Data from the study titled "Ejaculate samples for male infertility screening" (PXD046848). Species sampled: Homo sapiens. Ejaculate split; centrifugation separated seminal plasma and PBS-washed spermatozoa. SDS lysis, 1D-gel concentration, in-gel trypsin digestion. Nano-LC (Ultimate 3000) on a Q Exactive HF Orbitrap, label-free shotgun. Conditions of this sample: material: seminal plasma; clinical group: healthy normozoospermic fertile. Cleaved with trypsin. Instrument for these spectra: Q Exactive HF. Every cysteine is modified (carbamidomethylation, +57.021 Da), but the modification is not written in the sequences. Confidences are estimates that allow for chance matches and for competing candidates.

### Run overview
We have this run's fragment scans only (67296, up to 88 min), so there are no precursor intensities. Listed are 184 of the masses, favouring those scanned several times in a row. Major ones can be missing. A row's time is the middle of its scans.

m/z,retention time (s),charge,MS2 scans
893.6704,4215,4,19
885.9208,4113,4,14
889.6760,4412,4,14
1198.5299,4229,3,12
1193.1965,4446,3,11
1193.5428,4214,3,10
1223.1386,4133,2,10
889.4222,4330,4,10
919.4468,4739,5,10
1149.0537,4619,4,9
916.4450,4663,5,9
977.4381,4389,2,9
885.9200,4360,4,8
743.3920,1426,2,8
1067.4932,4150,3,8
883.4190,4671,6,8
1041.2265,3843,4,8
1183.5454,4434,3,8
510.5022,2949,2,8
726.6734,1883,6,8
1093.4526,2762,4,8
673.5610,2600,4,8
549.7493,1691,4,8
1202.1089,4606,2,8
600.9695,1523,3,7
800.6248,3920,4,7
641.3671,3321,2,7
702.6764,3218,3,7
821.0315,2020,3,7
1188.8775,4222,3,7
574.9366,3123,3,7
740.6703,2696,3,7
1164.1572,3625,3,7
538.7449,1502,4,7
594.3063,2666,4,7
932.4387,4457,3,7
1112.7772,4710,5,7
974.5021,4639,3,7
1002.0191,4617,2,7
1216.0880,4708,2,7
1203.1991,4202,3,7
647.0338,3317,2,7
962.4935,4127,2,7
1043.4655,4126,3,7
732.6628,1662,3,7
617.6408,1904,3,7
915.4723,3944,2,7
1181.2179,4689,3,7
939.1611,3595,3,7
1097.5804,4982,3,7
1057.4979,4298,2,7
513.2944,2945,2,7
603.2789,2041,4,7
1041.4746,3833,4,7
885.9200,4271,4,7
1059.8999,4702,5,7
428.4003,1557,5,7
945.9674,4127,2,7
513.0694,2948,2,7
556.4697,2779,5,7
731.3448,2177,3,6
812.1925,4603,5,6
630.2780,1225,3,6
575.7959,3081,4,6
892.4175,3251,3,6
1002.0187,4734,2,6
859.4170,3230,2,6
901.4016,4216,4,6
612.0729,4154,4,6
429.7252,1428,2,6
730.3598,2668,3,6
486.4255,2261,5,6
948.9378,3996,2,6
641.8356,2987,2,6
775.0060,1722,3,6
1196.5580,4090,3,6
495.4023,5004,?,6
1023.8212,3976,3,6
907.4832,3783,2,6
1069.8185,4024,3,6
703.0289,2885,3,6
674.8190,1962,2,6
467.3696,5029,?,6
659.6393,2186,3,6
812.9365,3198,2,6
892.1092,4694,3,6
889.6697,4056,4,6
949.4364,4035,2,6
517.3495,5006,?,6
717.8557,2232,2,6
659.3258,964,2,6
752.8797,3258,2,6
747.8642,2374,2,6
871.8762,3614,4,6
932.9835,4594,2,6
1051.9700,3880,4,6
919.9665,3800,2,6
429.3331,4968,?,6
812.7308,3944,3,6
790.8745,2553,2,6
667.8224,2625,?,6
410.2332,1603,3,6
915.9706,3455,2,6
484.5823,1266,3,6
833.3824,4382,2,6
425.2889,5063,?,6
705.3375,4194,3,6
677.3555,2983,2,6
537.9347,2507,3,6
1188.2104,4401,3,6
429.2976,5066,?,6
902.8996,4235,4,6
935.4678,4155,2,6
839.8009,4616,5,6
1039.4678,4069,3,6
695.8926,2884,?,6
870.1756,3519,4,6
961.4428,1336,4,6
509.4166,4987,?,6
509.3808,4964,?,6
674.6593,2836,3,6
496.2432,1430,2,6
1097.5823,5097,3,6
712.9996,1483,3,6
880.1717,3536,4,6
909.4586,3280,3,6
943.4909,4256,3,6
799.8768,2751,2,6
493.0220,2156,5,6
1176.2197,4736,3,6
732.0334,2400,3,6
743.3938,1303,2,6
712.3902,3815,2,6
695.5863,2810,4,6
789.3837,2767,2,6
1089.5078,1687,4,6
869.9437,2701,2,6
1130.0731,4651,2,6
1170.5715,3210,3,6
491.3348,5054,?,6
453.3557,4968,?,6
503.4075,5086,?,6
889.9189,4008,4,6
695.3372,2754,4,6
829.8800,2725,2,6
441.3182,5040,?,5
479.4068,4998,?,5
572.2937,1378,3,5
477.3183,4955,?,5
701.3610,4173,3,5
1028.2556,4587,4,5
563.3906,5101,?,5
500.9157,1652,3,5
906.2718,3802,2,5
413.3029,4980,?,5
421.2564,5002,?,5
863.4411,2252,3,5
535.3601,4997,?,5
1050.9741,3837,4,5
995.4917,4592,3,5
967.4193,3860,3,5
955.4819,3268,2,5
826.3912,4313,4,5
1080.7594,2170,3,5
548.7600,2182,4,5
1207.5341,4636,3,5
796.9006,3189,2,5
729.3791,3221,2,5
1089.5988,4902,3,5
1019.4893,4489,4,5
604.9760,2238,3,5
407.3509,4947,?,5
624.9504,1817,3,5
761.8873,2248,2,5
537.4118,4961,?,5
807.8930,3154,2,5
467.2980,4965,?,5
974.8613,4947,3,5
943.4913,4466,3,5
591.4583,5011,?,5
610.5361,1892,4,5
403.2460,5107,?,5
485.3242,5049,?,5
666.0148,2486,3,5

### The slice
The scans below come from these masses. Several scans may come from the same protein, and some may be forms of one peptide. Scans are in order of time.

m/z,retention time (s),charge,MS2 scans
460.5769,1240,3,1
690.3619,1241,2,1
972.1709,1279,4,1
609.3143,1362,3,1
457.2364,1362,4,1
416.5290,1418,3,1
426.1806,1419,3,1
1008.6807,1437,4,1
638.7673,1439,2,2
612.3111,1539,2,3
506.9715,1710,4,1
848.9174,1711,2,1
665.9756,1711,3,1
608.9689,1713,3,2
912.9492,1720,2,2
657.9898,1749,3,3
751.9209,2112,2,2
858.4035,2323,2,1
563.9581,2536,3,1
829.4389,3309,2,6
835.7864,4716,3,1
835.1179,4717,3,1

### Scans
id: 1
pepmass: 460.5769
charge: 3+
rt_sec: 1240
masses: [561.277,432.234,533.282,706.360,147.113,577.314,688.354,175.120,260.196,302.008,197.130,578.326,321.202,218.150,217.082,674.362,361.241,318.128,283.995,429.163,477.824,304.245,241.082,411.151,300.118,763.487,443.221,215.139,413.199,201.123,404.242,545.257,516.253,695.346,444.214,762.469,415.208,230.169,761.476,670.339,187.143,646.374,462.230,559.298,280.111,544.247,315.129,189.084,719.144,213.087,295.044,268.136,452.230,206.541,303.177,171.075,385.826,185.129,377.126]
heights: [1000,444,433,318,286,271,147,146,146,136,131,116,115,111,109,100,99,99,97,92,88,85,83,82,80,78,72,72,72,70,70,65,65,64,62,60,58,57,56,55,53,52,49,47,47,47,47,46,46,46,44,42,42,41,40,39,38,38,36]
Ion assignments: y1 +K at 147.113 | y2 +L at 260.196 | y3 +T at 361.241 | y5 +SE at 577.314 | y6 +E at 706.360 | b3 +RFQ at 432.234 | b4 +E at 561.277 | b5 +L at 674.362 | y6-H2O at 688.354 | b3-NH3 at 415.208 | b4-NH3 at 544.247 | a3 at 404.242 | a4 at 533.282 | int. TL-CO at 187.143 | int. TL-H2O at 197.130 | int. TL at 215.139 | int. ES at 217.082 | int. SET-H2O at 300.118 | int. SET at 318.128
Interpretation: RFQELESETLK
How sure: very strong
Protein: Prostatic acid phosphatase (ACP3, P15309)

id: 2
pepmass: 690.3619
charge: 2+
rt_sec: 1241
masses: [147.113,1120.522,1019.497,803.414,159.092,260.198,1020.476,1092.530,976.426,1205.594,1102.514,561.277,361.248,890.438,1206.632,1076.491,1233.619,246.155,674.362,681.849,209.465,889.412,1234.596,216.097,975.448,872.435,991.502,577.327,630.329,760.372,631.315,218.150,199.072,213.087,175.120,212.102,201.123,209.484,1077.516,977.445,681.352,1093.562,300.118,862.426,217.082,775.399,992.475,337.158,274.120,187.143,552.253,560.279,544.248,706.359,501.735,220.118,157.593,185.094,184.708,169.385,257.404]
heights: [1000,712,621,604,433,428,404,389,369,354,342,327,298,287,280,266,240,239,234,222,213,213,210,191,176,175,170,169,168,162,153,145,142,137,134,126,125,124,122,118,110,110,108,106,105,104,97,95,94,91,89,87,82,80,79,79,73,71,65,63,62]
The same neutral mass as scan 1, in a different charge state and at about the same time. The peaks in common include that scan's b4, b5, y1, y2, y3, y5 and y6.
Ion assignments: y1 +K at 147.113 | y2 +L at 260.198 | y3 +T at 361.248 | y5 +SE at 577.327 | y6 +E at 706.359 | b4 at 561.277 | b5 +L at 674.362 | b6 +E at 803.414 | b7 +S at 890.438 | b8 +E at 1019.497 | b9 +T at 1120.522 | b10 +L at 1233.619 | y10-H2O at 1205.594 | b4-NH3 at 544.248 | b7-H2O at 872.435 | b8-NH3²⁺ at 501.735 | b9-H2O at 1102.514 | b9-NH3²⁺ at 552.253 | a9 at 1092.530 | p-H2O²⁺ at 681.352 | p-NH3²⁺ at 681.849 | int. ES-H2O at 199.072 | int. ES at 217.082
Interpretation: RFQELESETLK
How sure: very strong
Protein: Prostatic acid phosphatase (ACP3, P15309)

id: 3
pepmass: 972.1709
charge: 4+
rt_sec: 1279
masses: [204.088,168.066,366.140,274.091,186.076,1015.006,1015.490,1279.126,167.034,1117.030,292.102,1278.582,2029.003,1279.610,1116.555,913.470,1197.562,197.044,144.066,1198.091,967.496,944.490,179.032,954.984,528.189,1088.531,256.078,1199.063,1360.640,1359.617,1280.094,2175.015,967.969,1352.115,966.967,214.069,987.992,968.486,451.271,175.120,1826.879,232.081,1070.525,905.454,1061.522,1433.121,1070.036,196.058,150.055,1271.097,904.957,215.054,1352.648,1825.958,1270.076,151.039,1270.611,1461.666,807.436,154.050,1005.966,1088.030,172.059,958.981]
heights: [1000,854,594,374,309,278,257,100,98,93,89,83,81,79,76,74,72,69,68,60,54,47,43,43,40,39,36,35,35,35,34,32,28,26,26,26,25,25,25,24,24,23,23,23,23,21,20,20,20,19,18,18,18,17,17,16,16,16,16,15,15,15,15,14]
Ion assignments: y1 +R at 175.120 | y3 +YI at 451.271 | y6 +EQV at 807.436 | y7 +H at 944.490 | HexNAc fragment oxonium at 144.066 | HexNAc-2H2O oxonium at 168.066 | HexNAc-H2O oxonium at 186.076 | HexNAc oxonium at 204.088 | NeuAc-H2O oxonium at 274.091 | NeuAc oxonium at 292.102 | HexHexNAc oxonium at 366.140 | Hex2HexNAc oxonium at 528.189 | Y0²⁺ at 913.470 | Y1²⁺ at 1015.006 | Y1+Fuc²⁺ at 1088.030 | Y2²⁺ at 1116.555 | Y3²⁺ at 1197.562 | Y4²⁺ at 1278.582 | Y5²⁺ at 1359.617 | Y0 at 1825.958 | Y1 at 2029.003
Interpretation: FLN[+2059.7349]ESYKHEQVYIR
How sure: strong
Protein: Prostatic acid phosphatase (ACP3, P15309)

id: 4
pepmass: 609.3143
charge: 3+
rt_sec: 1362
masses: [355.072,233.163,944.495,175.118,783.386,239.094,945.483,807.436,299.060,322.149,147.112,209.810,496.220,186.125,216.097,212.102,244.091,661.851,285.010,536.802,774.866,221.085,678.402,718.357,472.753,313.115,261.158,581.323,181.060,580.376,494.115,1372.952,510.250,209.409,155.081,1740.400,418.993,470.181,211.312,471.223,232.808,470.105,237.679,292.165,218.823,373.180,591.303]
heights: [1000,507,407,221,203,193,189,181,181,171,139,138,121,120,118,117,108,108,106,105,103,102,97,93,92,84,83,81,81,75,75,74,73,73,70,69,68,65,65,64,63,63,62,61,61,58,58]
Ion assignments: y1 +R at 175.118 | y5 at 678.402 | y6 +E at 807.436 | y7 +H at 944.495 | y7²⁺ at 472.753 | y8²⁺ +K at 536.802 | y10²⁺ +SY at 661.851 | y12²⁺ +NE at 783.386 | b2 +FL at 261.158 | b8²⁺ at 510.250 | y12-NH3²⁺ at 774.866 | a2 at 233.163
Interpretation: FLNESYKHEQVYIR
How sure: very strong
Protein: Prostatic acid phosphatase (ACP3, P15309)

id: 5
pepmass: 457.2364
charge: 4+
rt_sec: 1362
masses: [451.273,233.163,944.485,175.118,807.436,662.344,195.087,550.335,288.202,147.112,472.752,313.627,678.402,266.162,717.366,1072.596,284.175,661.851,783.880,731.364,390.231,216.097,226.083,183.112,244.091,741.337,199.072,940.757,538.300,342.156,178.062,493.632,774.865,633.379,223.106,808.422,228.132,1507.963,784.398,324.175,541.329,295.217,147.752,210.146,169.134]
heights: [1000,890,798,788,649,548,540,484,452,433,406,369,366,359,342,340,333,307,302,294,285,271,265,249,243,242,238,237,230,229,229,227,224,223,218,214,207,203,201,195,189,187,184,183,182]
The same neutral mass as scan 4, at another charge and at about the same time. The peaks in common include scan 4's y1, y5, y6, y7, y7²⁺ and y10²⁺.
Ion assignments: y1 +R at 175.118 | y2 +I at 288.202 | y3 +Y at 451.273 | y4 +V at 550.335 | y5 +Q at 678.402 | y6 +E at 807.436 | y7 +H at 944.485 | y7²⁺ at 472.752 | y8 +K at 1072.596 | y10²⁺ +SY at 661.851 | y11-H2O²⁺ at 717.366 | y12-NH3²⁺ at 774.865 | a2 at 233.163 | int. NE-CO at 216.097 | int. NE-H2O at 226.083 | int. LN at 228.132 | int. NE at 244.091 | int. KH at 266.162
Interpretation: FLNESYKHEQVYIR
How sure: very strong
Protein: Prostatic acid phosphatase (ACP3, P15309)

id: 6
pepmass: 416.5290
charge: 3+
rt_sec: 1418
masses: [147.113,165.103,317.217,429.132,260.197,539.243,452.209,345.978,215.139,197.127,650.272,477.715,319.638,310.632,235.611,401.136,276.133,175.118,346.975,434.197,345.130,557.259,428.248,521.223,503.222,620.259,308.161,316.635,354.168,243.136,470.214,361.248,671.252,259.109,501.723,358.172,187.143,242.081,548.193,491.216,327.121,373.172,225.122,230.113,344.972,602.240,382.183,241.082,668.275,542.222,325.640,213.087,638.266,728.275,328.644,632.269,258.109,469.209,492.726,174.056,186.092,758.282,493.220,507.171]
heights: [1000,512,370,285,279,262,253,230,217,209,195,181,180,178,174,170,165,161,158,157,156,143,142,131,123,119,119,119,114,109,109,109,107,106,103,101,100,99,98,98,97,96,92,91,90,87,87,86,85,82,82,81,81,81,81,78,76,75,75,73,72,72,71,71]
Compared with scan 1, the neutral mass is about 132.14 Da lighter. Recurring here: that scan's y1, y2 and y3. Moved by the same mass: scan 1's b4 to 429.132 (b3 here), b5 to 542.222 (b4 here).
Ion assignments: y1 +K at 147.113 | y2 +L at 260.197 | y3 +T at 361.248 | b2 +FQ at 276.133 | b3 +E[+23.9581] at 429.132 | b4 +L at 542.222 | b5 +E at 671.252 | b6 +S at 758.282 | y8-H2O²⁺ at 477.715 | b2-NH3 at 259.109 | a3 at 401.136
Interpretation: FQELESETLK, carrying an aluminium ion in place of three protons (+23.958 Da) at an undetermined site
How sure: strong
Protein: Prostatic acid phosphatase (ACP3, P15309)

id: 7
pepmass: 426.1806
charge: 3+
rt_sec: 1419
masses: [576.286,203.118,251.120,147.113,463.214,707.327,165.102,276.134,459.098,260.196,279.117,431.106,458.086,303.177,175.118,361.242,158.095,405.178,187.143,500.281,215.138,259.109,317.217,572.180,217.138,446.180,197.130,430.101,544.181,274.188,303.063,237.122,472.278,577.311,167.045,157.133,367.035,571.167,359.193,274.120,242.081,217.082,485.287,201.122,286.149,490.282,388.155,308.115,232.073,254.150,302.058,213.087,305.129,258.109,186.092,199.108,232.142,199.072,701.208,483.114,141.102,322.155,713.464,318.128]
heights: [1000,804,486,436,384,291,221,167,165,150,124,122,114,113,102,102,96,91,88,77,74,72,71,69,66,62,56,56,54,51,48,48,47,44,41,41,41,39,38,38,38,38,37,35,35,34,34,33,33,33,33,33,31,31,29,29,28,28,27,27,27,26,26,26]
Against scan 6, the neutral mass is about 28.95 Da heavier. Recurring here: that scan's b2, y1, y2 and y3. Moved by the same mass: scan 6's b3 to 458.086, b4 to 571.167.
Ion assignments: y1 +K at 147.113 | y2 +L at 260.196 | y3 +T at 361.242 | y4 +E at 490.282 | y5 +S at 577.311 | b2 +FQ at 276.134 | b3 +E[+52.9115] at 458.086 | b4 +L at 571.167 | y4-H2O at 472.278 | b2-NH3 at 259.109
Interpretation: FQELESETLK with an iron(III) ion in place of three protons (+52.911 Da); the site is not settled
How sure: strong
Protein: Prostatic acid phosphatase (ACP3, P15309)

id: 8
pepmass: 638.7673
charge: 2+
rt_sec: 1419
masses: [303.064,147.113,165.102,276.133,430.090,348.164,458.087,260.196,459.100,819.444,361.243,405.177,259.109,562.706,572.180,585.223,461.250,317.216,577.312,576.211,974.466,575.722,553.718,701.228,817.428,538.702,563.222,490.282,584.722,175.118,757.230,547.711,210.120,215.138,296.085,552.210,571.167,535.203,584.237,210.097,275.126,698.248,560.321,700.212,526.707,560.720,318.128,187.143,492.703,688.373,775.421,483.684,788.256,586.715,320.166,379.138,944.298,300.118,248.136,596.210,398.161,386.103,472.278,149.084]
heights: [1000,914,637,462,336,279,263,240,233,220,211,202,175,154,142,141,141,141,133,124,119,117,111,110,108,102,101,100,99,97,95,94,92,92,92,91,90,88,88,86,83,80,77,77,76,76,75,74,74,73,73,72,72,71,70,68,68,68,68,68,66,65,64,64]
The same neutral mass as scan 7, in a different charge state and at about the same time. Recurring here: scan 7's b2, b3, b4, y1, y2, y3, y4 and y5.
Ion assignments: y1 +K at 147.113 | y2 +L at 260.196 | y3 +T at 361.243 | y4 +E at 490.282 | y5 +S at 577.312 | y7 +LE at 819.444 | b2 +FQ at 276.133 | b3 +E[+52.9115] at 458.087 | b4 +L at 571.167 | b5 +E at 700.212 | y4-H2O at 472.278 | b2-NH3 at 259.109 | a2 at 248.136 | a3 at 430.090 | int. SET-H2O at 300.118 | int. SET at 318.128
Interpretation: FQELESETLK with an iron(III) ion in place of three protons (+52.911 Da) (unlocalised)
How sure: strong
Protein: Prostatic acid phosphatase (ACP3, P15309)

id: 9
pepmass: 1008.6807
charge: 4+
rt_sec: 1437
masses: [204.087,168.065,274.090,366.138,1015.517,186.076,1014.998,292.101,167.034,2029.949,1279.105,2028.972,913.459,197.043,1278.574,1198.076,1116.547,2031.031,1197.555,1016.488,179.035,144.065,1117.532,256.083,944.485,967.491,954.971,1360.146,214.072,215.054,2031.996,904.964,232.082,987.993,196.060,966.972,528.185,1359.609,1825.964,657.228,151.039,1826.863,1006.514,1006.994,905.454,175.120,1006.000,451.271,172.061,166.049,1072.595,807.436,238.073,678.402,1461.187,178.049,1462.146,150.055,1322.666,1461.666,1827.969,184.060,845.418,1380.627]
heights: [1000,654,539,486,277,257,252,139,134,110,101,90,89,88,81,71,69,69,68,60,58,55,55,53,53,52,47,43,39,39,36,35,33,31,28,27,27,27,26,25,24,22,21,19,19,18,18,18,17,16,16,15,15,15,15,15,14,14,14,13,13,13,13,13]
Ion assignments: y1 +R at 175.120 | y3 +YI at 451.271 | y5 +QV at 678.402 | y6 +E at 807.436 | y7 +H at 944.485 | y8 +K at 1072.595 | y10 +SY at 1322.666 | HexNAc fragment oxonium at 144.065 | HexNAc-2H2O oxonium at 168.065 | HexNAc-H2O oxonium at 186.076 | HexNAc oxonium at 204.087 | NeuAc-H2O oxonium at 274.090 | NeuAc oxonium at 292.101 | HexHexNAc oxonium at 366.138 | Hex2HexNAc oxonium at 528.185 | HexHexNAcNeuAc oxonium at 657.228 | Y0²⁺ at 913.459 | Y1²⁺ at 1014.998 | Y2²⁺ at 1116.547 | Y3²⁺ at 1197.555 | Y4²⁺ at 1278.574 | Y5²⁺ at 1359.609 | Y1 at 2028.972
Interpretation: FLN[+2204.7724]ESYKHEQVYIR via the M+1 peak
How sure: strong
Protein: Prostatic acid phosphatase (ACP3, P15309)

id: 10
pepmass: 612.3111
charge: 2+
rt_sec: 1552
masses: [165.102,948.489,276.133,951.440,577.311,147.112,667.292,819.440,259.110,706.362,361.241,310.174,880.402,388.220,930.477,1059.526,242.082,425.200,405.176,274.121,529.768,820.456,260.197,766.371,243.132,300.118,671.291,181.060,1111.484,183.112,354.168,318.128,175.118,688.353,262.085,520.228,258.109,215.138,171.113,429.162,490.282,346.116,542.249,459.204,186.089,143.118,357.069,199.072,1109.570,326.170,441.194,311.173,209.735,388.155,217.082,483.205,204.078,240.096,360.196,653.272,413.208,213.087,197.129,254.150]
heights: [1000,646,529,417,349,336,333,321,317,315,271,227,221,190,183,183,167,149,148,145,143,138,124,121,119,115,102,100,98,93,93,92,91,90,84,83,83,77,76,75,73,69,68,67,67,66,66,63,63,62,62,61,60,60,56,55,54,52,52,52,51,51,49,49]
Relative to scan 6, this peptide measures about 23.96 Da lighter. Shared peaks include scan 6's b2, y1, y2 and y3. Moved by the same mass: that scan's b3 to 405.176.
Ion assignments: y1 +K at 147.112 | y2 +L at 260.197 | y3 +T at 361.241 | y4 +E at 490.282 | y5 +S at 577.311 | y6 +E at 706.362 | y7 +L at 819.440 | y8 +E at 948.489 | b2 +FQ at 276.133 | b3 +E at 405.176 | y6-H2O at 688.353 | y8-H2O at 930.477 | y9-NH3 at 1059.526 | y9-H2O²⁺ at 529.768 | b2-NH3 at 259.110 | b3-NH3 at 388.155 | int. TL-H2O at 197.129 | int. ES-H2O at 199.072 | int. TL at 215.138 | int. ES at 217.082 | int. QE-H2O at 240.096 | int. EL at 243.132 | int. QE at 258.109 | int. SET-H2O at 300.118 | int. SET at 318.128
Interpretation: FQELESETLK
How sure: very strong
Protein: Prostatic acid phosphatase (ACP3, P15309)
Probably mixed in: ICANVFCGAGR, 2+, precursor 612.78. Ions: y1 at 175.118 | b2 at 274.121 | y4 at 360.196 | b4 at 459.204 | y5 at 520.228 | y6 at 667.292 | y8 at 880.402 | y9 at 951.440

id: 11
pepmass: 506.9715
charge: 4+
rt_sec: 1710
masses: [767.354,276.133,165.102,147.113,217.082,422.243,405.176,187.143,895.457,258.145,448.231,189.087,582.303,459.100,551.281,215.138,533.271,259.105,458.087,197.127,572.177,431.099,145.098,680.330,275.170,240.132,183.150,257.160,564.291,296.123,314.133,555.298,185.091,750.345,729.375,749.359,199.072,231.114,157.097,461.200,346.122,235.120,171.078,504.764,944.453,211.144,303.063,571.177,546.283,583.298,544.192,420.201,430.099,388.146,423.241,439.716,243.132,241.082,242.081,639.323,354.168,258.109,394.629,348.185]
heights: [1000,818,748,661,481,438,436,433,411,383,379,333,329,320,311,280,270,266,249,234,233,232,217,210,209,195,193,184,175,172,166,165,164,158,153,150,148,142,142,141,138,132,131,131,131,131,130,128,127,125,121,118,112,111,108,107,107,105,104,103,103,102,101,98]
Against scan 8, this peptide measures about 748.34 Da heavier. Shared peaks include that scan's b2, b3, b4 and y1.
Ion assignments: y1 +K at 147.113 | y2 +Q at 275.170 | y3 +F at 422.243 | y4 +E at 551.281 | y5 +E at 680.330 | y6 +S at 767.354 | y7 +K at 895.457 | y7²⁺ at 448.231 | y8²⁺ +L at 504.764 | y9²⁺ +T at 555.298 | b2 +FQ at 276.133 | b3 +E[+52.9115] at 458.087 | b4 +L at 571.177 | y2-H2O at 257.160 | y2-NH3 at 258.145 | y4-H2O at 533.271 | y6-H2O at 749.359 | y6-NH3 at 750.345 | y7-NH3²⁺ at 439.716 | y9-H2O²⁺ at 546.283 | b2-NH3 at 259.105 | a3 at 430.099 | int. TL-CO at 187.143 | int. ES-CO at 189.087 | int. TL-H2O at 197.127 | int. ES-H2O at 199.072 | int. TL at 215.138 | int. ES at 217.082 | int. LE at 243.132 | int. ESE at 346.122 | int. EFQ at 405.176
Interpretation: FQELESETLKSEEFQK + an iron(III) ion in place of three protons (+52.911 Da) (site open)
How sure: strong
Protein: Prostatic acid phosphatase (ACP3, P15309)

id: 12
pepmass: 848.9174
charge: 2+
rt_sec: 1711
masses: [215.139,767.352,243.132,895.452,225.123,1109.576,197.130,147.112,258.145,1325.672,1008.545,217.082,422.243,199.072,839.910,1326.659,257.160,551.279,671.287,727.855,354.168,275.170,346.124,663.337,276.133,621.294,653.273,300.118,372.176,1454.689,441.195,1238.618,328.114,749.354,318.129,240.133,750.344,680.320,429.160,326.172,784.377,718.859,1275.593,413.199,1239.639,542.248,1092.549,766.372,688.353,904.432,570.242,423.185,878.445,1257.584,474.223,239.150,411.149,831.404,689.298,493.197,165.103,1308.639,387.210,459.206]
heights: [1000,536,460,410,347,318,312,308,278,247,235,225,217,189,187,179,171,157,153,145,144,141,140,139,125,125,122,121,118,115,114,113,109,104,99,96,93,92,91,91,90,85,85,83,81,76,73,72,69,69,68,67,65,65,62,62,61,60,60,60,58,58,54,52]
Against scan 11, the neutral mass is about 328.04 Da lighter. Shared peaks include that scan's y1, y2, y3, y4, y5, y6 and y7. Shifted by that mass: that scan's b4 to 243.132 (b2 here).
Ion assignments: y1 +K at 147.112 | y2 +Q at 275.170 | y3 +F at 422.243 | y4 +E at 551.279 | y5 +E at 680.320 | y6 +S at 767.352 | y7 +K at 895.452 | y8 +L at 1008.545 | y9 +T at 1109.576 | y10 +E at 1238.618 | y11 +S at 1325.672 | y11²⁺ at 663.337 | y12 +E at 1454.689 | y12²⁺ at 727.855 | b2 +EL at 243.132 | b3 +E at 372.176 | b4 +S at 459.206 | b6 +ET at 689.298 | b11 at 1275.593 | y2-H2O at 257.160 | y2-NH3 at 258.145 | y6-H2O at 749.354 | y6-NH3 at 750.344 | y9-NH3 at 1092.549 | y11-NH3 at 1308.639 | y12-H2O²⁺ at 718.859 | b2-H2O at 225.123 | b3-H2O at 354.168 | b4-H2O at 441.195 | b5-H2O at 570.242 | b6-H2O at 671.287 | b7-H2O at 784.377 | b11-H2O at 1257.584 | a2 at 215.139 | p-H2O²⁺ at 839.910 | int. ES-H2O at 199.072 | int. ES at 217.082 | int. FQ at 276.133 | int. SET-H2O at 300.118 | int. SET at 318.129 | int. ESE-H2O at 328.114 | int. ESE at 346.124
Interpretation: ELESETLKSEEFQK
How sure: very strong
Protein: Prostatic acid phosphatase (ACP3, P15309)

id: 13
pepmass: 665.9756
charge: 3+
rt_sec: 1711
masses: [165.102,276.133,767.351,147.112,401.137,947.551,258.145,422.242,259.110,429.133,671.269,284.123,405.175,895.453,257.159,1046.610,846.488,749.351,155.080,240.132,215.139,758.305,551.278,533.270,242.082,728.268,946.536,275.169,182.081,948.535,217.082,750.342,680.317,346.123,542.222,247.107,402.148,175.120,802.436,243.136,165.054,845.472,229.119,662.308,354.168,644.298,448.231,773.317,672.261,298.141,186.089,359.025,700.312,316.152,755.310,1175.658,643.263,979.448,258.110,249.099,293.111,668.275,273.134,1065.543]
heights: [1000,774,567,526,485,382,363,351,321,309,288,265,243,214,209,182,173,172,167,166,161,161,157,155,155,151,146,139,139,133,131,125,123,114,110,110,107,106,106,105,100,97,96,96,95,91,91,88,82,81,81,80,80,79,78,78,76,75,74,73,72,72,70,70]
Against scan 6, the neutral mass is about 748.34 Da heavier. Recurring here: scan 6's b2, b3, b4 and y1.
Ion assignments: y1 +K at 147.112 | y2 +Q at 275.169 | y3 +F at 422.242 | y4 +E at 551.278 | y5 +E at 680.317 | y6 +S at 767.351 | y7 +K at 895.453 | y7²⁺ at 448.231 | b2 +FQ at 276.133 | b3 +E[+23.9581] at 429.133 | b4 +L at 542.222 | b5 +E at 671.269 | b6 +S at 758.305 | y2-H2O at 257.159 | y2-NH3 at 258.145 | y4-H2O at 533.270 | y5-H2O at 662.308 | y6-H2O at 749.351 | y6-NH3 at 750.342 | b2-NH3 at 259.110 | a3 at 401.137 | a5 at 643.263 | int. TL at 215.139 | int. ES at 217.082 | int. ESE at 346.123 | int. EFQ at 405.175
Interpretation: FQELESETLKSEEFQK and an aluminium ion in place of three protons (+23.958 Da), position not fixed by the fragments
How sure: strong
Protein: Prostatic acid phosphatase (ACP3, P15309)

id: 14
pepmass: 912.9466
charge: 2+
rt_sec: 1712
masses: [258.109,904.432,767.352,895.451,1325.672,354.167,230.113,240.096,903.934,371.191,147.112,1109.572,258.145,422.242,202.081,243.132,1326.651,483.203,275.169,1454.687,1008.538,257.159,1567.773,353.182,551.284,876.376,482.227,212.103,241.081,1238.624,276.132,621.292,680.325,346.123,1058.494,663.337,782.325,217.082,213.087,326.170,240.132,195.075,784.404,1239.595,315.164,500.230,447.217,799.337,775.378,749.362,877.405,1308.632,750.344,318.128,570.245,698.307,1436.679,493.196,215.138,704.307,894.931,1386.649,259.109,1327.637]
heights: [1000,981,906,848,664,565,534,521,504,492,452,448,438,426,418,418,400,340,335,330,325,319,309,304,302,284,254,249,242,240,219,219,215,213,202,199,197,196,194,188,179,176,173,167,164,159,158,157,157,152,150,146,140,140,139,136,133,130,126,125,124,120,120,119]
Against scan 12, the neutral mass is about 128.06 Da heavier. Recurring here: scan 12's y6, y7, y8, y9, y10, y11, y11²⁺ and y12. Moved by the same mass: that scan's b2 to 371.191 (b3 here), b3 to 500.230 (b4 here).
Ion assignments: y1 +K at 147.112 | y2 +Q at 275.169 | y3 +F at 422.242 | y4 +E at 551.284 | y5 +E at 680.325 | y6 +S at 767.352 | y7 +K at 895.451 | y8 +L at 1008.538 | y9 +T at 1109.572 | y10 +E at 1238.624 | y11 +S at 1325.672 | y11²⁺ at 663.337 | y12 +E at 1454.687 | y13 +L at 1567.773 | y13²⁺ at 784.404 | b2 +QE at 258.109 | b3 +L at 371.191 | b4 +E at 500.230 | y2-H2O at 257.159 | y2-NH3 at 258.145 | y6-NH3 at 750.344 | y11-NH3 at 1308.632 | y12-H2O at 1436.679 | y13-H2O²⁺ at 775.378 | b2-H2O at 240.096 | b2-NH3 at 241.081 | b3-H2O at 353.182 | b3-NH3 at 354.167 | b4-H2O at 482.227 | b4-NH3 at 483.203 | b5-NH3 at 570.245 | b6-H2O at 698.307 | b7-H2O at 799.337 | b12-NH3 at 1386.649 | a2 at 230.113 | p-H2O²⁺ at 903.934 | p-NH3²⁺ at 904.432 | int. TL at 215.138 | int. ES at 217.082 | int. EL at 243.132 | int. FQ at 276.132 | int. SET at 318.128 | int. ESE at 346.123 | int. SEEF at 493.196
Interpretation: QELESETLKSEEFQK
How sure: very strong
Protein: Prostatic acid phosphatase (ACP3, P15309)

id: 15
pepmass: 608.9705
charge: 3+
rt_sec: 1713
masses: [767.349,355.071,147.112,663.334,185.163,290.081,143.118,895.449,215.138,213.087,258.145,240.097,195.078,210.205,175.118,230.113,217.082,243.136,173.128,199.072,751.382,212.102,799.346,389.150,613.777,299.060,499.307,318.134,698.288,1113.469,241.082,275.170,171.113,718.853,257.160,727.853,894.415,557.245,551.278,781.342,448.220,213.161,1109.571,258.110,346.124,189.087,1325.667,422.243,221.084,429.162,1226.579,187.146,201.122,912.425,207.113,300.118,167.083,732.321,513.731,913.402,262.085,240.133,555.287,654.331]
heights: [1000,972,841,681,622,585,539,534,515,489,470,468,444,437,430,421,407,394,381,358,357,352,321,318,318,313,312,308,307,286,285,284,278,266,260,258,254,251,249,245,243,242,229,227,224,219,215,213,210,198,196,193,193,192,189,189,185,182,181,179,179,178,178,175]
The same neutral mass as scan 14, at another charge and at about the same time. Recurring here: that scan's y2, y3, y4, y6, y7, y9, y11 and y11²⁺.
Ion assignments: y1 +K at 147.112 | y2 +Q at 275.170 | y3 +F at 422.243 | y4 +E at 551.278 | y6 +SE at 767.349 | y7 +K at 895.449 | y9 +TL at 1109.571 | y9²⁺ at 555.287 | y11 +SE at 1325.667 | y11²⁺ at 663.334 | y12²⁺ +E at 727.853 | b2 +QE at 258.110 | y2-H2O at 257.160 | y2-NH3 at 258.145 | y11-H2O²⁺ at 654.331 | y12-H2O²⁺ at 718.853 | b2-H2O at 240.097 | b2-NH3 at 241.082 | b6-H2O at 698.288 | b7-H2O at 799.346 | b8-H2O at 912.425 | b8-NH3 at 913.402 | a2 at 230.113 | int. ESE at 346.124
Interpretation: QELESETLKSEEFQK
How sure: very strong
Protein: Prostatic acid phosphatase (ACP3, P15309)

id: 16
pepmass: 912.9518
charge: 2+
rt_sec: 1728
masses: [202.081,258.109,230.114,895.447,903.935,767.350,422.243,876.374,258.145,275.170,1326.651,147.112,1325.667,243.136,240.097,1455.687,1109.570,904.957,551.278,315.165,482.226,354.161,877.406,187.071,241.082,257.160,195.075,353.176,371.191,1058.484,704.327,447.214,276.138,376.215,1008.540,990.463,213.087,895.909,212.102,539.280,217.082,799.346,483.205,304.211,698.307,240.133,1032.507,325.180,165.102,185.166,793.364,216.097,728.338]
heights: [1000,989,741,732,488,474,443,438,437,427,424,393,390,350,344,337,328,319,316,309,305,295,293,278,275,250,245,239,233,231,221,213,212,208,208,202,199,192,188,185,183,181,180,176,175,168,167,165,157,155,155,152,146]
Same neutral mass as scan 15, at another charge and at about the same time. Shared peaks include scan 15's y1, y2, y3, y4, y6, y7, y9 and y11.
Ion assignments: y1 +K at 147.112 | y2 +Q at 275.170 | y3 +F at 422.243 | y4 +E at 551.278 | y6 +SE at 767.350 | y7 +K at 895.447 | y8 +L at 1008.540 | y9 +T at 1109.570 | y11 +SE at 1325.667 | b2 +QE at 258.109 | b3 +L at 371.191 | y2-H2O at 257.160 | y2-NH3 at 258.145 | b2-H2O at 240.097 | b2-NH3 at 241.082 | b3-H2O at 353.176 | b3-NH3 at 354.161 | b4-H2O at 482.226 | b4-NH3 at 483.205 | b6-H2O at 698.307 | b7-H2O at 799.346 | a2 at 230.114 | p-H2O²⁺ at 903.935 | int. ES at 217.082
Interpretation: QELESETLKSEEFQK
How sure: very strong
Protein: Prostatic acid phosphatase (ACP3, P15309)

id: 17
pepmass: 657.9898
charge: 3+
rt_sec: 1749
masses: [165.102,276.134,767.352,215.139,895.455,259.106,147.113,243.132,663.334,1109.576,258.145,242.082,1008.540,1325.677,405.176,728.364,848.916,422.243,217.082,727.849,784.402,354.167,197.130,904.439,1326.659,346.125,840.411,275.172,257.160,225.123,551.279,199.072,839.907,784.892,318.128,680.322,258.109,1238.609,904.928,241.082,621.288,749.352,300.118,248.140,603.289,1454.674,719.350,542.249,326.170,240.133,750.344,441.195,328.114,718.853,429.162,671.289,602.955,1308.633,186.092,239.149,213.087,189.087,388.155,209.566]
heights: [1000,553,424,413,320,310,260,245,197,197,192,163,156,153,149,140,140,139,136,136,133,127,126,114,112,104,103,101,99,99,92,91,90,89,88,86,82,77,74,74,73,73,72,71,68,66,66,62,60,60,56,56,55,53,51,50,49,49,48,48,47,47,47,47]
Relative to scan 13, the neutral mass is about 23.96 Da lighter. The peaks in common include scan 13's b2, y1, y2, y3, y4, y5, y6 and y7. Moved by the same mass: scan 13's b3 to 405.176.
Ion assignments: y1 +K at 147.113 | y2 +Q at 275.172 | y3 +F at 422.243 | y4 +E at 551.279 | y5 +E at 680.322 | y6 +S at 767.352 | y7 +K at 895.455 | y8 +L at 1008.540 | y9 +T at 1109.576 | y10 +E at 1238.609 | y11 +S at 1325.677 | y11²⁺ at 663.334 | y12 +E at 1454.674 | y12²⁺ at 727.849 | y13²⁺ +L at 784.402 | y14²⁺ +E at 848.916 | b2 +FQ at 276.134 | b3 +E at 405.176 | y2-H2O at 257.160 | y2-NH3 at 258.145 | y6-H2O at 749.352 | y6-NH3 at 750.344 | y11-NH3 at 1308.633 | y12-H2O²⁺ at 718.853 | y12-NH3²⁺ at 719.350 | y14-H2O²⁺ at 839.907 | y14-NH3²⁺ at 840.411 | b2-NH3 at 259.106 | b3-NH3 at 388.155 | b15-H2O²⁺ at 904.439 | b15-NH3²⁺ at 904.928 | a2 at 248.140 | int. ES-CO at 189.087 | int. TL-H2O at 197.130 | int. ES-H2O at 199.072 | int. TL at 215.139 | int. ES at 217.082 | int. EL-H2O at 225.123 | int. EL at 243.132 | int. QE at 258.109 | int. SET-H2O at 300.118 | int. SET at 318.128 | int. ESE-H2O at 328.114 | int. ESE at 346.125
Interpretation: FQELESETLKSEEFQK
How sure: very strong
Protein: Prostatic acid phosphatase (ACP3, P15309)

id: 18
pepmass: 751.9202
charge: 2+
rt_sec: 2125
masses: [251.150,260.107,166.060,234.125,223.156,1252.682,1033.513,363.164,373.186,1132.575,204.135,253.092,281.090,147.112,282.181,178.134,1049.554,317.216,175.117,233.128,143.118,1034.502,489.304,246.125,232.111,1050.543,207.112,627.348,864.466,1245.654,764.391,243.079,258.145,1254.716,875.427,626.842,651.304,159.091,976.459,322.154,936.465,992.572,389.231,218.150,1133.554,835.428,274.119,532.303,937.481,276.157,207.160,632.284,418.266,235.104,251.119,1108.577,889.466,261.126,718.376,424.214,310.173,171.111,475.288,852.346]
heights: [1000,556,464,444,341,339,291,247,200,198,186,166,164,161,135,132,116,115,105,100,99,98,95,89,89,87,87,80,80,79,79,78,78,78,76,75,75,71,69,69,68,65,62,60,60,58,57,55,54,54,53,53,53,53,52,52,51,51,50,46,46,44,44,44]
Ion assignments: y1 +K at 147.112 | y2 +G at 204.135 | y3 +L at 317.216 | y4 +T at 418.266 | y5 +A at 489.304 | y8 +DFI at 864.466 | y9 +K at 992.572 | y11 +PY at 1252.682 | y11²⁺ at 626.842 | b2 +LH at 251.150 | a2 at 223.156 | int. PYKDFI at 764.391 | y11²⁺ iso1 at 627.348
Interpretation: LHPYKDFIATLGK
How sure: very strong
Protein: Prostatic acid phosphatase (ACP3, P15309)
Probably mixed in: VCIVGSGNWGSAVAK, 2+, precursor 752.88. Ions: y2 at 218.150 | b2 at 260.107 | b3 at 373.186 | y5 at 475.288 | y6 at 532.303 | y12 at 1132.575 | y13 at 1245.654

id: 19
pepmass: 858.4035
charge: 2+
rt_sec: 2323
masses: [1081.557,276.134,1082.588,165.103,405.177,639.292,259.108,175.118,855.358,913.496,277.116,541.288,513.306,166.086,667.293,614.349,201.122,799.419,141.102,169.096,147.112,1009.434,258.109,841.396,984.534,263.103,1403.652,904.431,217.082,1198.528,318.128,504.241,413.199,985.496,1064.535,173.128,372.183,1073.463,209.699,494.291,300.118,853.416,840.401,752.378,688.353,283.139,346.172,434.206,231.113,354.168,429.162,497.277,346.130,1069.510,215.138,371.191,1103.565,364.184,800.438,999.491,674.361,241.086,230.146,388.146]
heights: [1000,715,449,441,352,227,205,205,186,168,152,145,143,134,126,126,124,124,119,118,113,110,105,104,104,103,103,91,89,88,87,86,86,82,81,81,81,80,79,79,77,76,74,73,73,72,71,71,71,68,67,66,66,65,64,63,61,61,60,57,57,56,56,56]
Against scan 17, the neutral mass is about 256.16 Da lighter. Shared peaks include that scan's b2 and b3. Shifted by that mass: that scan's y3 to 166.086 (y1 here), y7 to 639.292 (y5 here), y8 to 752.378 (y6 here), y9 to 853.416 (y7 here), y11 to 1069.510 (y9 here).
Ion assignments: y1 +F at 166.086 | y5 at 639.292 | y6 +L at 752.378 | y7 +T at 853.416 | y9 +SE at 1069.510 | y10 +E at 1198.528 | b2 +FQ at 276.134 | b3 +E at 405.177 | y2-H2O at 277.116 | b2-NH3 at 259.108 | b3-NH3 at 388.146 | b12-H2O at 1403.652 | int. SET-H2O at 300.118 | int. SET at 318.128 | int. QEL at 371.191
Interpretation: FQELESETLKSEEF
How sure: very strong
Protein: Prostatic acid phosphatase (ACP3, P15309)

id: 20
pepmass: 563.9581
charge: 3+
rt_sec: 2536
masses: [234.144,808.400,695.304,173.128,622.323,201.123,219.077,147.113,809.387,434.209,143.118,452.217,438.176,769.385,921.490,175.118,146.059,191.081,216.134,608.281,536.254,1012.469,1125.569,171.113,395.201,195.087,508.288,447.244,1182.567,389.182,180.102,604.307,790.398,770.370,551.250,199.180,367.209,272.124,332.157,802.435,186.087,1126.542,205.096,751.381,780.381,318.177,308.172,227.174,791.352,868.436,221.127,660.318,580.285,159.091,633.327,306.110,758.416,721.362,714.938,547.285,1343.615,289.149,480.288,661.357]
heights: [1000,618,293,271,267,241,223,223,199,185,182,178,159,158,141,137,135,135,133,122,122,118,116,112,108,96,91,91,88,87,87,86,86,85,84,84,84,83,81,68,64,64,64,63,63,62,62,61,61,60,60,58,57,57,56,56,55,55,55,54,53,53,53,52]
Ion assignments: y1 +K at 147.113 | y2 +S at 234.144 | y3 +W[+31.9898] at 452.217 | y5 +GI at 622.323 | y6 +F at 769.385 | y10 at 1182.567 | y11²⁺ +H at 660.318 | b2 +LS at 201.123 | b5 +GLH at 508.288 | b8 +GQD at 808.400 | b9 +L at 921.490 | b11 +FG at 1125.569 | y2-H2O at 216.134 | y3-H2O at 434.209 | y4-H2O at 547.285 | y5-H2O at 604.307 | y6-H2O at 751.381 | y14-NH3²⁺ at 780.381 | b8-H2O at 790.398 | b8-NH3 at 791.352 | a2 at 173.128 | int. GL-CO at 143.118 | int. GL at 171.113 | int. GQ at 186.087 | int. HG at 195.087 | int. FG at 205.096 | int. W[+31.9898]S at 306.110 | int. GLH at 308.172 | int. GIW[+31.9898] at 389.182 | int. SGLH at 395.201 | int. HGQD at 438.176 | int. FGIW[+31.9898] at 536.254 | imm W at 159.091
Interpretation: LSGLHGQDLFGIW[+31.9898]SK
How sure: strong
Protein: Prostatic acid phosphatase (ACP3, P15309)

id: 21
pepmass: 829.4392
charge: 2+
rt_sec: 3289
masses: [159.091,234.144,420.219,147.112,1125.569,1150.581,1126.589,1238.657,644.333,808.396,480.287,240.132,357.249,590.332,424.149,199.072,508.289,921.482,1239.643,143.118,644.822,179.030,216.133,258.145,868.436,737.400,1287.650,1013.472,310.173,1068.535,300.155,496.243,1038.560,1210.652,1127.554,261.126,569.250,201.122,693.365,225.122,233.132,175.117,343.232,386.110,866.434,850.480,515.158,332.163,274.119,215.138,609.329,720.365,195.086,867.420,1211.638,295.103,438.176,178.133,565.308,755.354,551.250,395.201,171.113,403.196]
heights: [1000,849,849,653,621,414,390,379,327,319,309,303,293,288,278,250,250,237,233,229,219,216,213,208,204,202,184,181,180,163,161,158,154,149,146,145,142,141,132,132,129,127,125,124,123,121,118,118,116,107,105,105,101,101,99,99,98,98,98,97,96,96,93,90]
Relative to scan 20, this peptide measures about 31.99 Da lighter. Recurring here: that scan's b2, b5, b8, b9, b11, y1 and y2. Moved by the same mass, divided by the ion's charge: scan 20's y3 to 420.219, y5 to 590.332, y6 to 737.400, y10 to 1150.581, y11²⁺ to 644.333.
Ion assignments: y1 +K at 147.112 | y2 +S at 234.144 | y3 +W at 420.219 | y5 +GI at 590.332 | y6 +F at 737.400 | y7 +L at 850.480 | y10 +GQD at 1150.581 | y11 +H at 1287.650 | y11²⁺ at 644.333 | b2 +LS at 201.122 | b3 +G at 258.145 | b5 +LH at 508.289 | b6 +G at 565.308 | b7 +Q at 693.365 | b8 +D at 808.396 | b9 +L at 921.482 | b10 +F at 1068.535 | b11 +G at 1125.569 | b12 +I at 1238.657 | y2-H2O at 216.133 | y3-NH3 at 403.196 | y6-NH3 at 720.365 | b3-H2O at 240.132 | a12 at 1210.652 | int. GL-CO at 143.118 | int. GL at 171.113 | int. HG at 195.086 | int. WS at 274.119 | int. SGLH at 395.201 | int. HGQD at 438.176 | imm W at 159.091
Interpretation: LSGLHGQDLFGIWSK
How sure: very strong
Protein: Prostatic acid phosphatase (ACP3, P15309)

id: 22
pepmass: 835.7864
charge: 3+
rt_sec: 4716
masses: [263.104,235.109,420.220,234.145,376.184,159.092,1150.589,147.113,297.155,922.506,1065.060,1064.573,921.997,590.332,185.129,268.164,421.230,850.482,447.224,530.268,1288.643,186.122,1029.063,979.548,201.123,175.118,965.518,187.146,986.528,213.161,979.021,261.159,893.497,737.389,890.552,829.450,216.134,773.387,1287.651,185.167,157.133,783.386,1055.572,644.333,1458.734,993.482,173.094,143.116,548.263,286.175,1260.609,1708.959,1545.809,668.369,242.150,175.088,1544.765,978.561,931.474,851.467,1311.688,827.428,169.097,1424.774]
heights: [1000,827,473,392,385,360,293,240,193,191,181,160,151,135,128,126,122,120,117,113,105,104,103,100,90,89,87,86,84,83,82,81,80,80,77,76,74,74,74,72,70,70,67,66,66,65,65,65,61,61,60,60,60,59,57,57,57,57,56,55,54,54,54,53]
Ion assignments: y1 +K at 147.113 | y2 +S at 234.145 | y3 +W at 420.220 | y5 +GI at 590.332 | y6 +F at 737.389 | y7 +L at 850.482 | y8 +D at 965.518 | y10 +GQ at 1150.589 | y11 +H at 1287.651 | y11²⁺ at 644.333 | y14 +SGL at 1544.765 | y15²⁺ +L at 829.450 | y16²⁺ +K at 893.497 | y17²⁺ +G at 921.997 | y19²⁺ +TL at 1029.063 | y20²⁺ +A at 1064.573 | b2 +DF at 263.104 | b3 +I at 376.184 | b4 +A at 447.224 | b5 +T at 548.263 | b16²⁺ at 827.428 | y2-H2O at 216.134 | y20-H2O²⁺ at 1055.572 | b5-H2O at 530.268 | b13-H2O²⁺ at 668.369 | a2 at 235.109 | int. IA-CO at 157.133 | int. AT at 173.094 | int. IA at 185.129 | int. GK at 186.122 | int. LS at 201.123 | int. FI at 261.159 | int. IAT-H2O at 268.164 | int. IAT at 286.175 | imm W at 159.092 | y17²⁺ iso1 at 922.506 | y11 iso1 at 1288.643
Interpretation: DFIATLGKLSGLHGQDLFGIWSK via the M+2 peak
How sure: very strong
Protein: Prostatic acid phosphatase (ACP3, P15309)

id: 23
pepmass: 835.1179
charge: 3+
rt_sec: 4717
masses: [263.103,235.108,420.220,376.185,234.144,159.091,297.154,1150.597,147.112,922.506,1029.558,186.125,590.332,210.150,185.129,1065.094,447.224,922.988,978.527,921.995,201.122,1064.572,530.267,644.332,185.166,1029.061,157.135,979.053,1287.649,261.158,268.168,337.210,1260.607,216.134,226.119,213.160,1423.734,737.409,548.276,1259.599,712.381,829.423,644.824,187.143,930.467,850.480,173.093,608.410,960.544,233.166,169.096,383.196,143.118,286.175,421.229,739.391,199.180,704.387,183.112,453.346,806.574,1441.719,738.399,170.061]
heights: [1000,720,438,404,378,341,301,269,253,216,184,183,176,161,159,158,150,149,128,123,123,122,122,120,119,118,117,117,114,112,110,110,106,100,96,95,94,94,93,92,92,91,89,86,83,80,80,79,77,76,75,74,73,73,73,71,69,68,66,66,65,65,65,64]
Against scan 21, this peptide measures about 845.47 Da heavier. The peaks in common include that scan's y2, y3, y5, y6, y7, y10, y11 and y11²⁺.
Ion assignments: y1 +K at 147.112 | y2 +S at 234.144 | y3 +W at 420.220 | y5 +GI at 590.332 | y6 +F at 737.409 | y7 +L at 850.480 | y10 +GQD at 1150.597 | y11 +H at 1287.649 | y11²⁺ at 644.332 | y15²⁺ at 829.423 | y17²⁺ +GK at 921.995 | y18²⁺ +L at 978.527 | y19²⁺ +T at 1029.061 | y20²⁺ +A at 1064.572 | b2 +DF at 263.103 | b3 +I at 376.185 | b4 +A at 447.224 | b5 +T at 548.276 | y2-H2O at 216.134 | b5-H2O at 530.267 | b10-NH3 at 1029.558 | a2 at 235.108 | int. IA-CO at 157.135 | int. AT at 173.093 | int. LS-H2O at 183.112 | int. IA at 185.129 | int. GK at 186.125 | int. LS at 201.122 | int. FI-CO at 233.166 | int. FI at 261.158 | int. IAT at 286.175 | imm W at 159.091
Interpretation: DFIATLGKLSGLHGQDLFGIWSK
How sure: very strong
Protein: Prostatic acid phosphatase (ACP3, P15309)

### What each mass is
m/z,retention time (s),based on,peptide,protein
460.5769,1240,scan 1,RFQELESETLK,ACP3
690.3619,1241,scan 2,RFQELESETLK,ACP3
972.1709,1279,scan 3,FLN[+2059.7349]ESYKHEQVYIR,ACP3
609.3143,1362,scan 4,FLNESYKHEQVYIR,ACP3
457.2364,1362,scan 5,FLNESYKHEQVYIR,ACP3
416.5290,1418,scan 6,FQELESETLK with an aluminium ion in place of three protons (+23.958 Da) (unlocalised),ACP3
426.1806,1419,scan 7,"FQELESETLK, carrying an iron(III) ion in place of three protons (+52.911 Da) at an undetermined site",ACP3
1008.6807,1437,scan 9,FLN[+2204.7724]ESYKHEQVYIR via the M+1 peak,ACP3
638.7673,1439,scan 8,FQELESETLK with an iron(III) ion in place of three protons (+52.911 Da) (unlocalised),ACP3
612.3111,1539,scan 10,FQELESETLK,ACP3
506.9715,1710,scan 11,"FQELESETLKSEEFQK plus an iron(III) ion in place of three protons (+52.911 Da), site not determined",ACP3
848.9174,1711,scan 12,ELESETLKSEEFQK,ACP3
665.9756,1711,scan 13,FQELESETLKSEEFQK with an aluminium ion in place of three protons (+23.958 Da); the site is not settled,ACP3
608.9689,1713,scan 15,QELESETLKSEEFQK,ACP3
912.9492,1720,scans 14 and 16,QELESETLKSEEFQK,ACP3
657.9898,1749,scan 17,FQELESETLKSEEFQK,ACP3
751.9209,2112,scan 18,LHPYKDFIATLGK,ACP3
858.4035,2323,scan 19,FQELESETLKSEEF,ACP3
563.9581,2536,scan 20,LSGLHGQDLFGIW[+31.9898]SK,ACP3
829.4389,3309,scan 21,LSGLHGQDLFGIWSK,ACP3
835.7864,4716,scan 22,DFIATLGKLSGLHGQDLFGIWSK via the M+2 peak,ACP3
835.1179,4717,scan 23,DFIATLGKLSGLHGQDLFGIWSK,ACP3

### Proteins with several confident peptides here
- Scans 1, 2, 3, 4, 5, 6, 7, 8, 9, 10, 11, 12, 13, 14, 15, 16, 17, 18, 19, 20, 21, 22 and 23: 10 peptides of Prostatic acid phosphatase (ACP3, P15309). These scans cover residues 92-105, 163-179 and 181-208 of its 386 residues.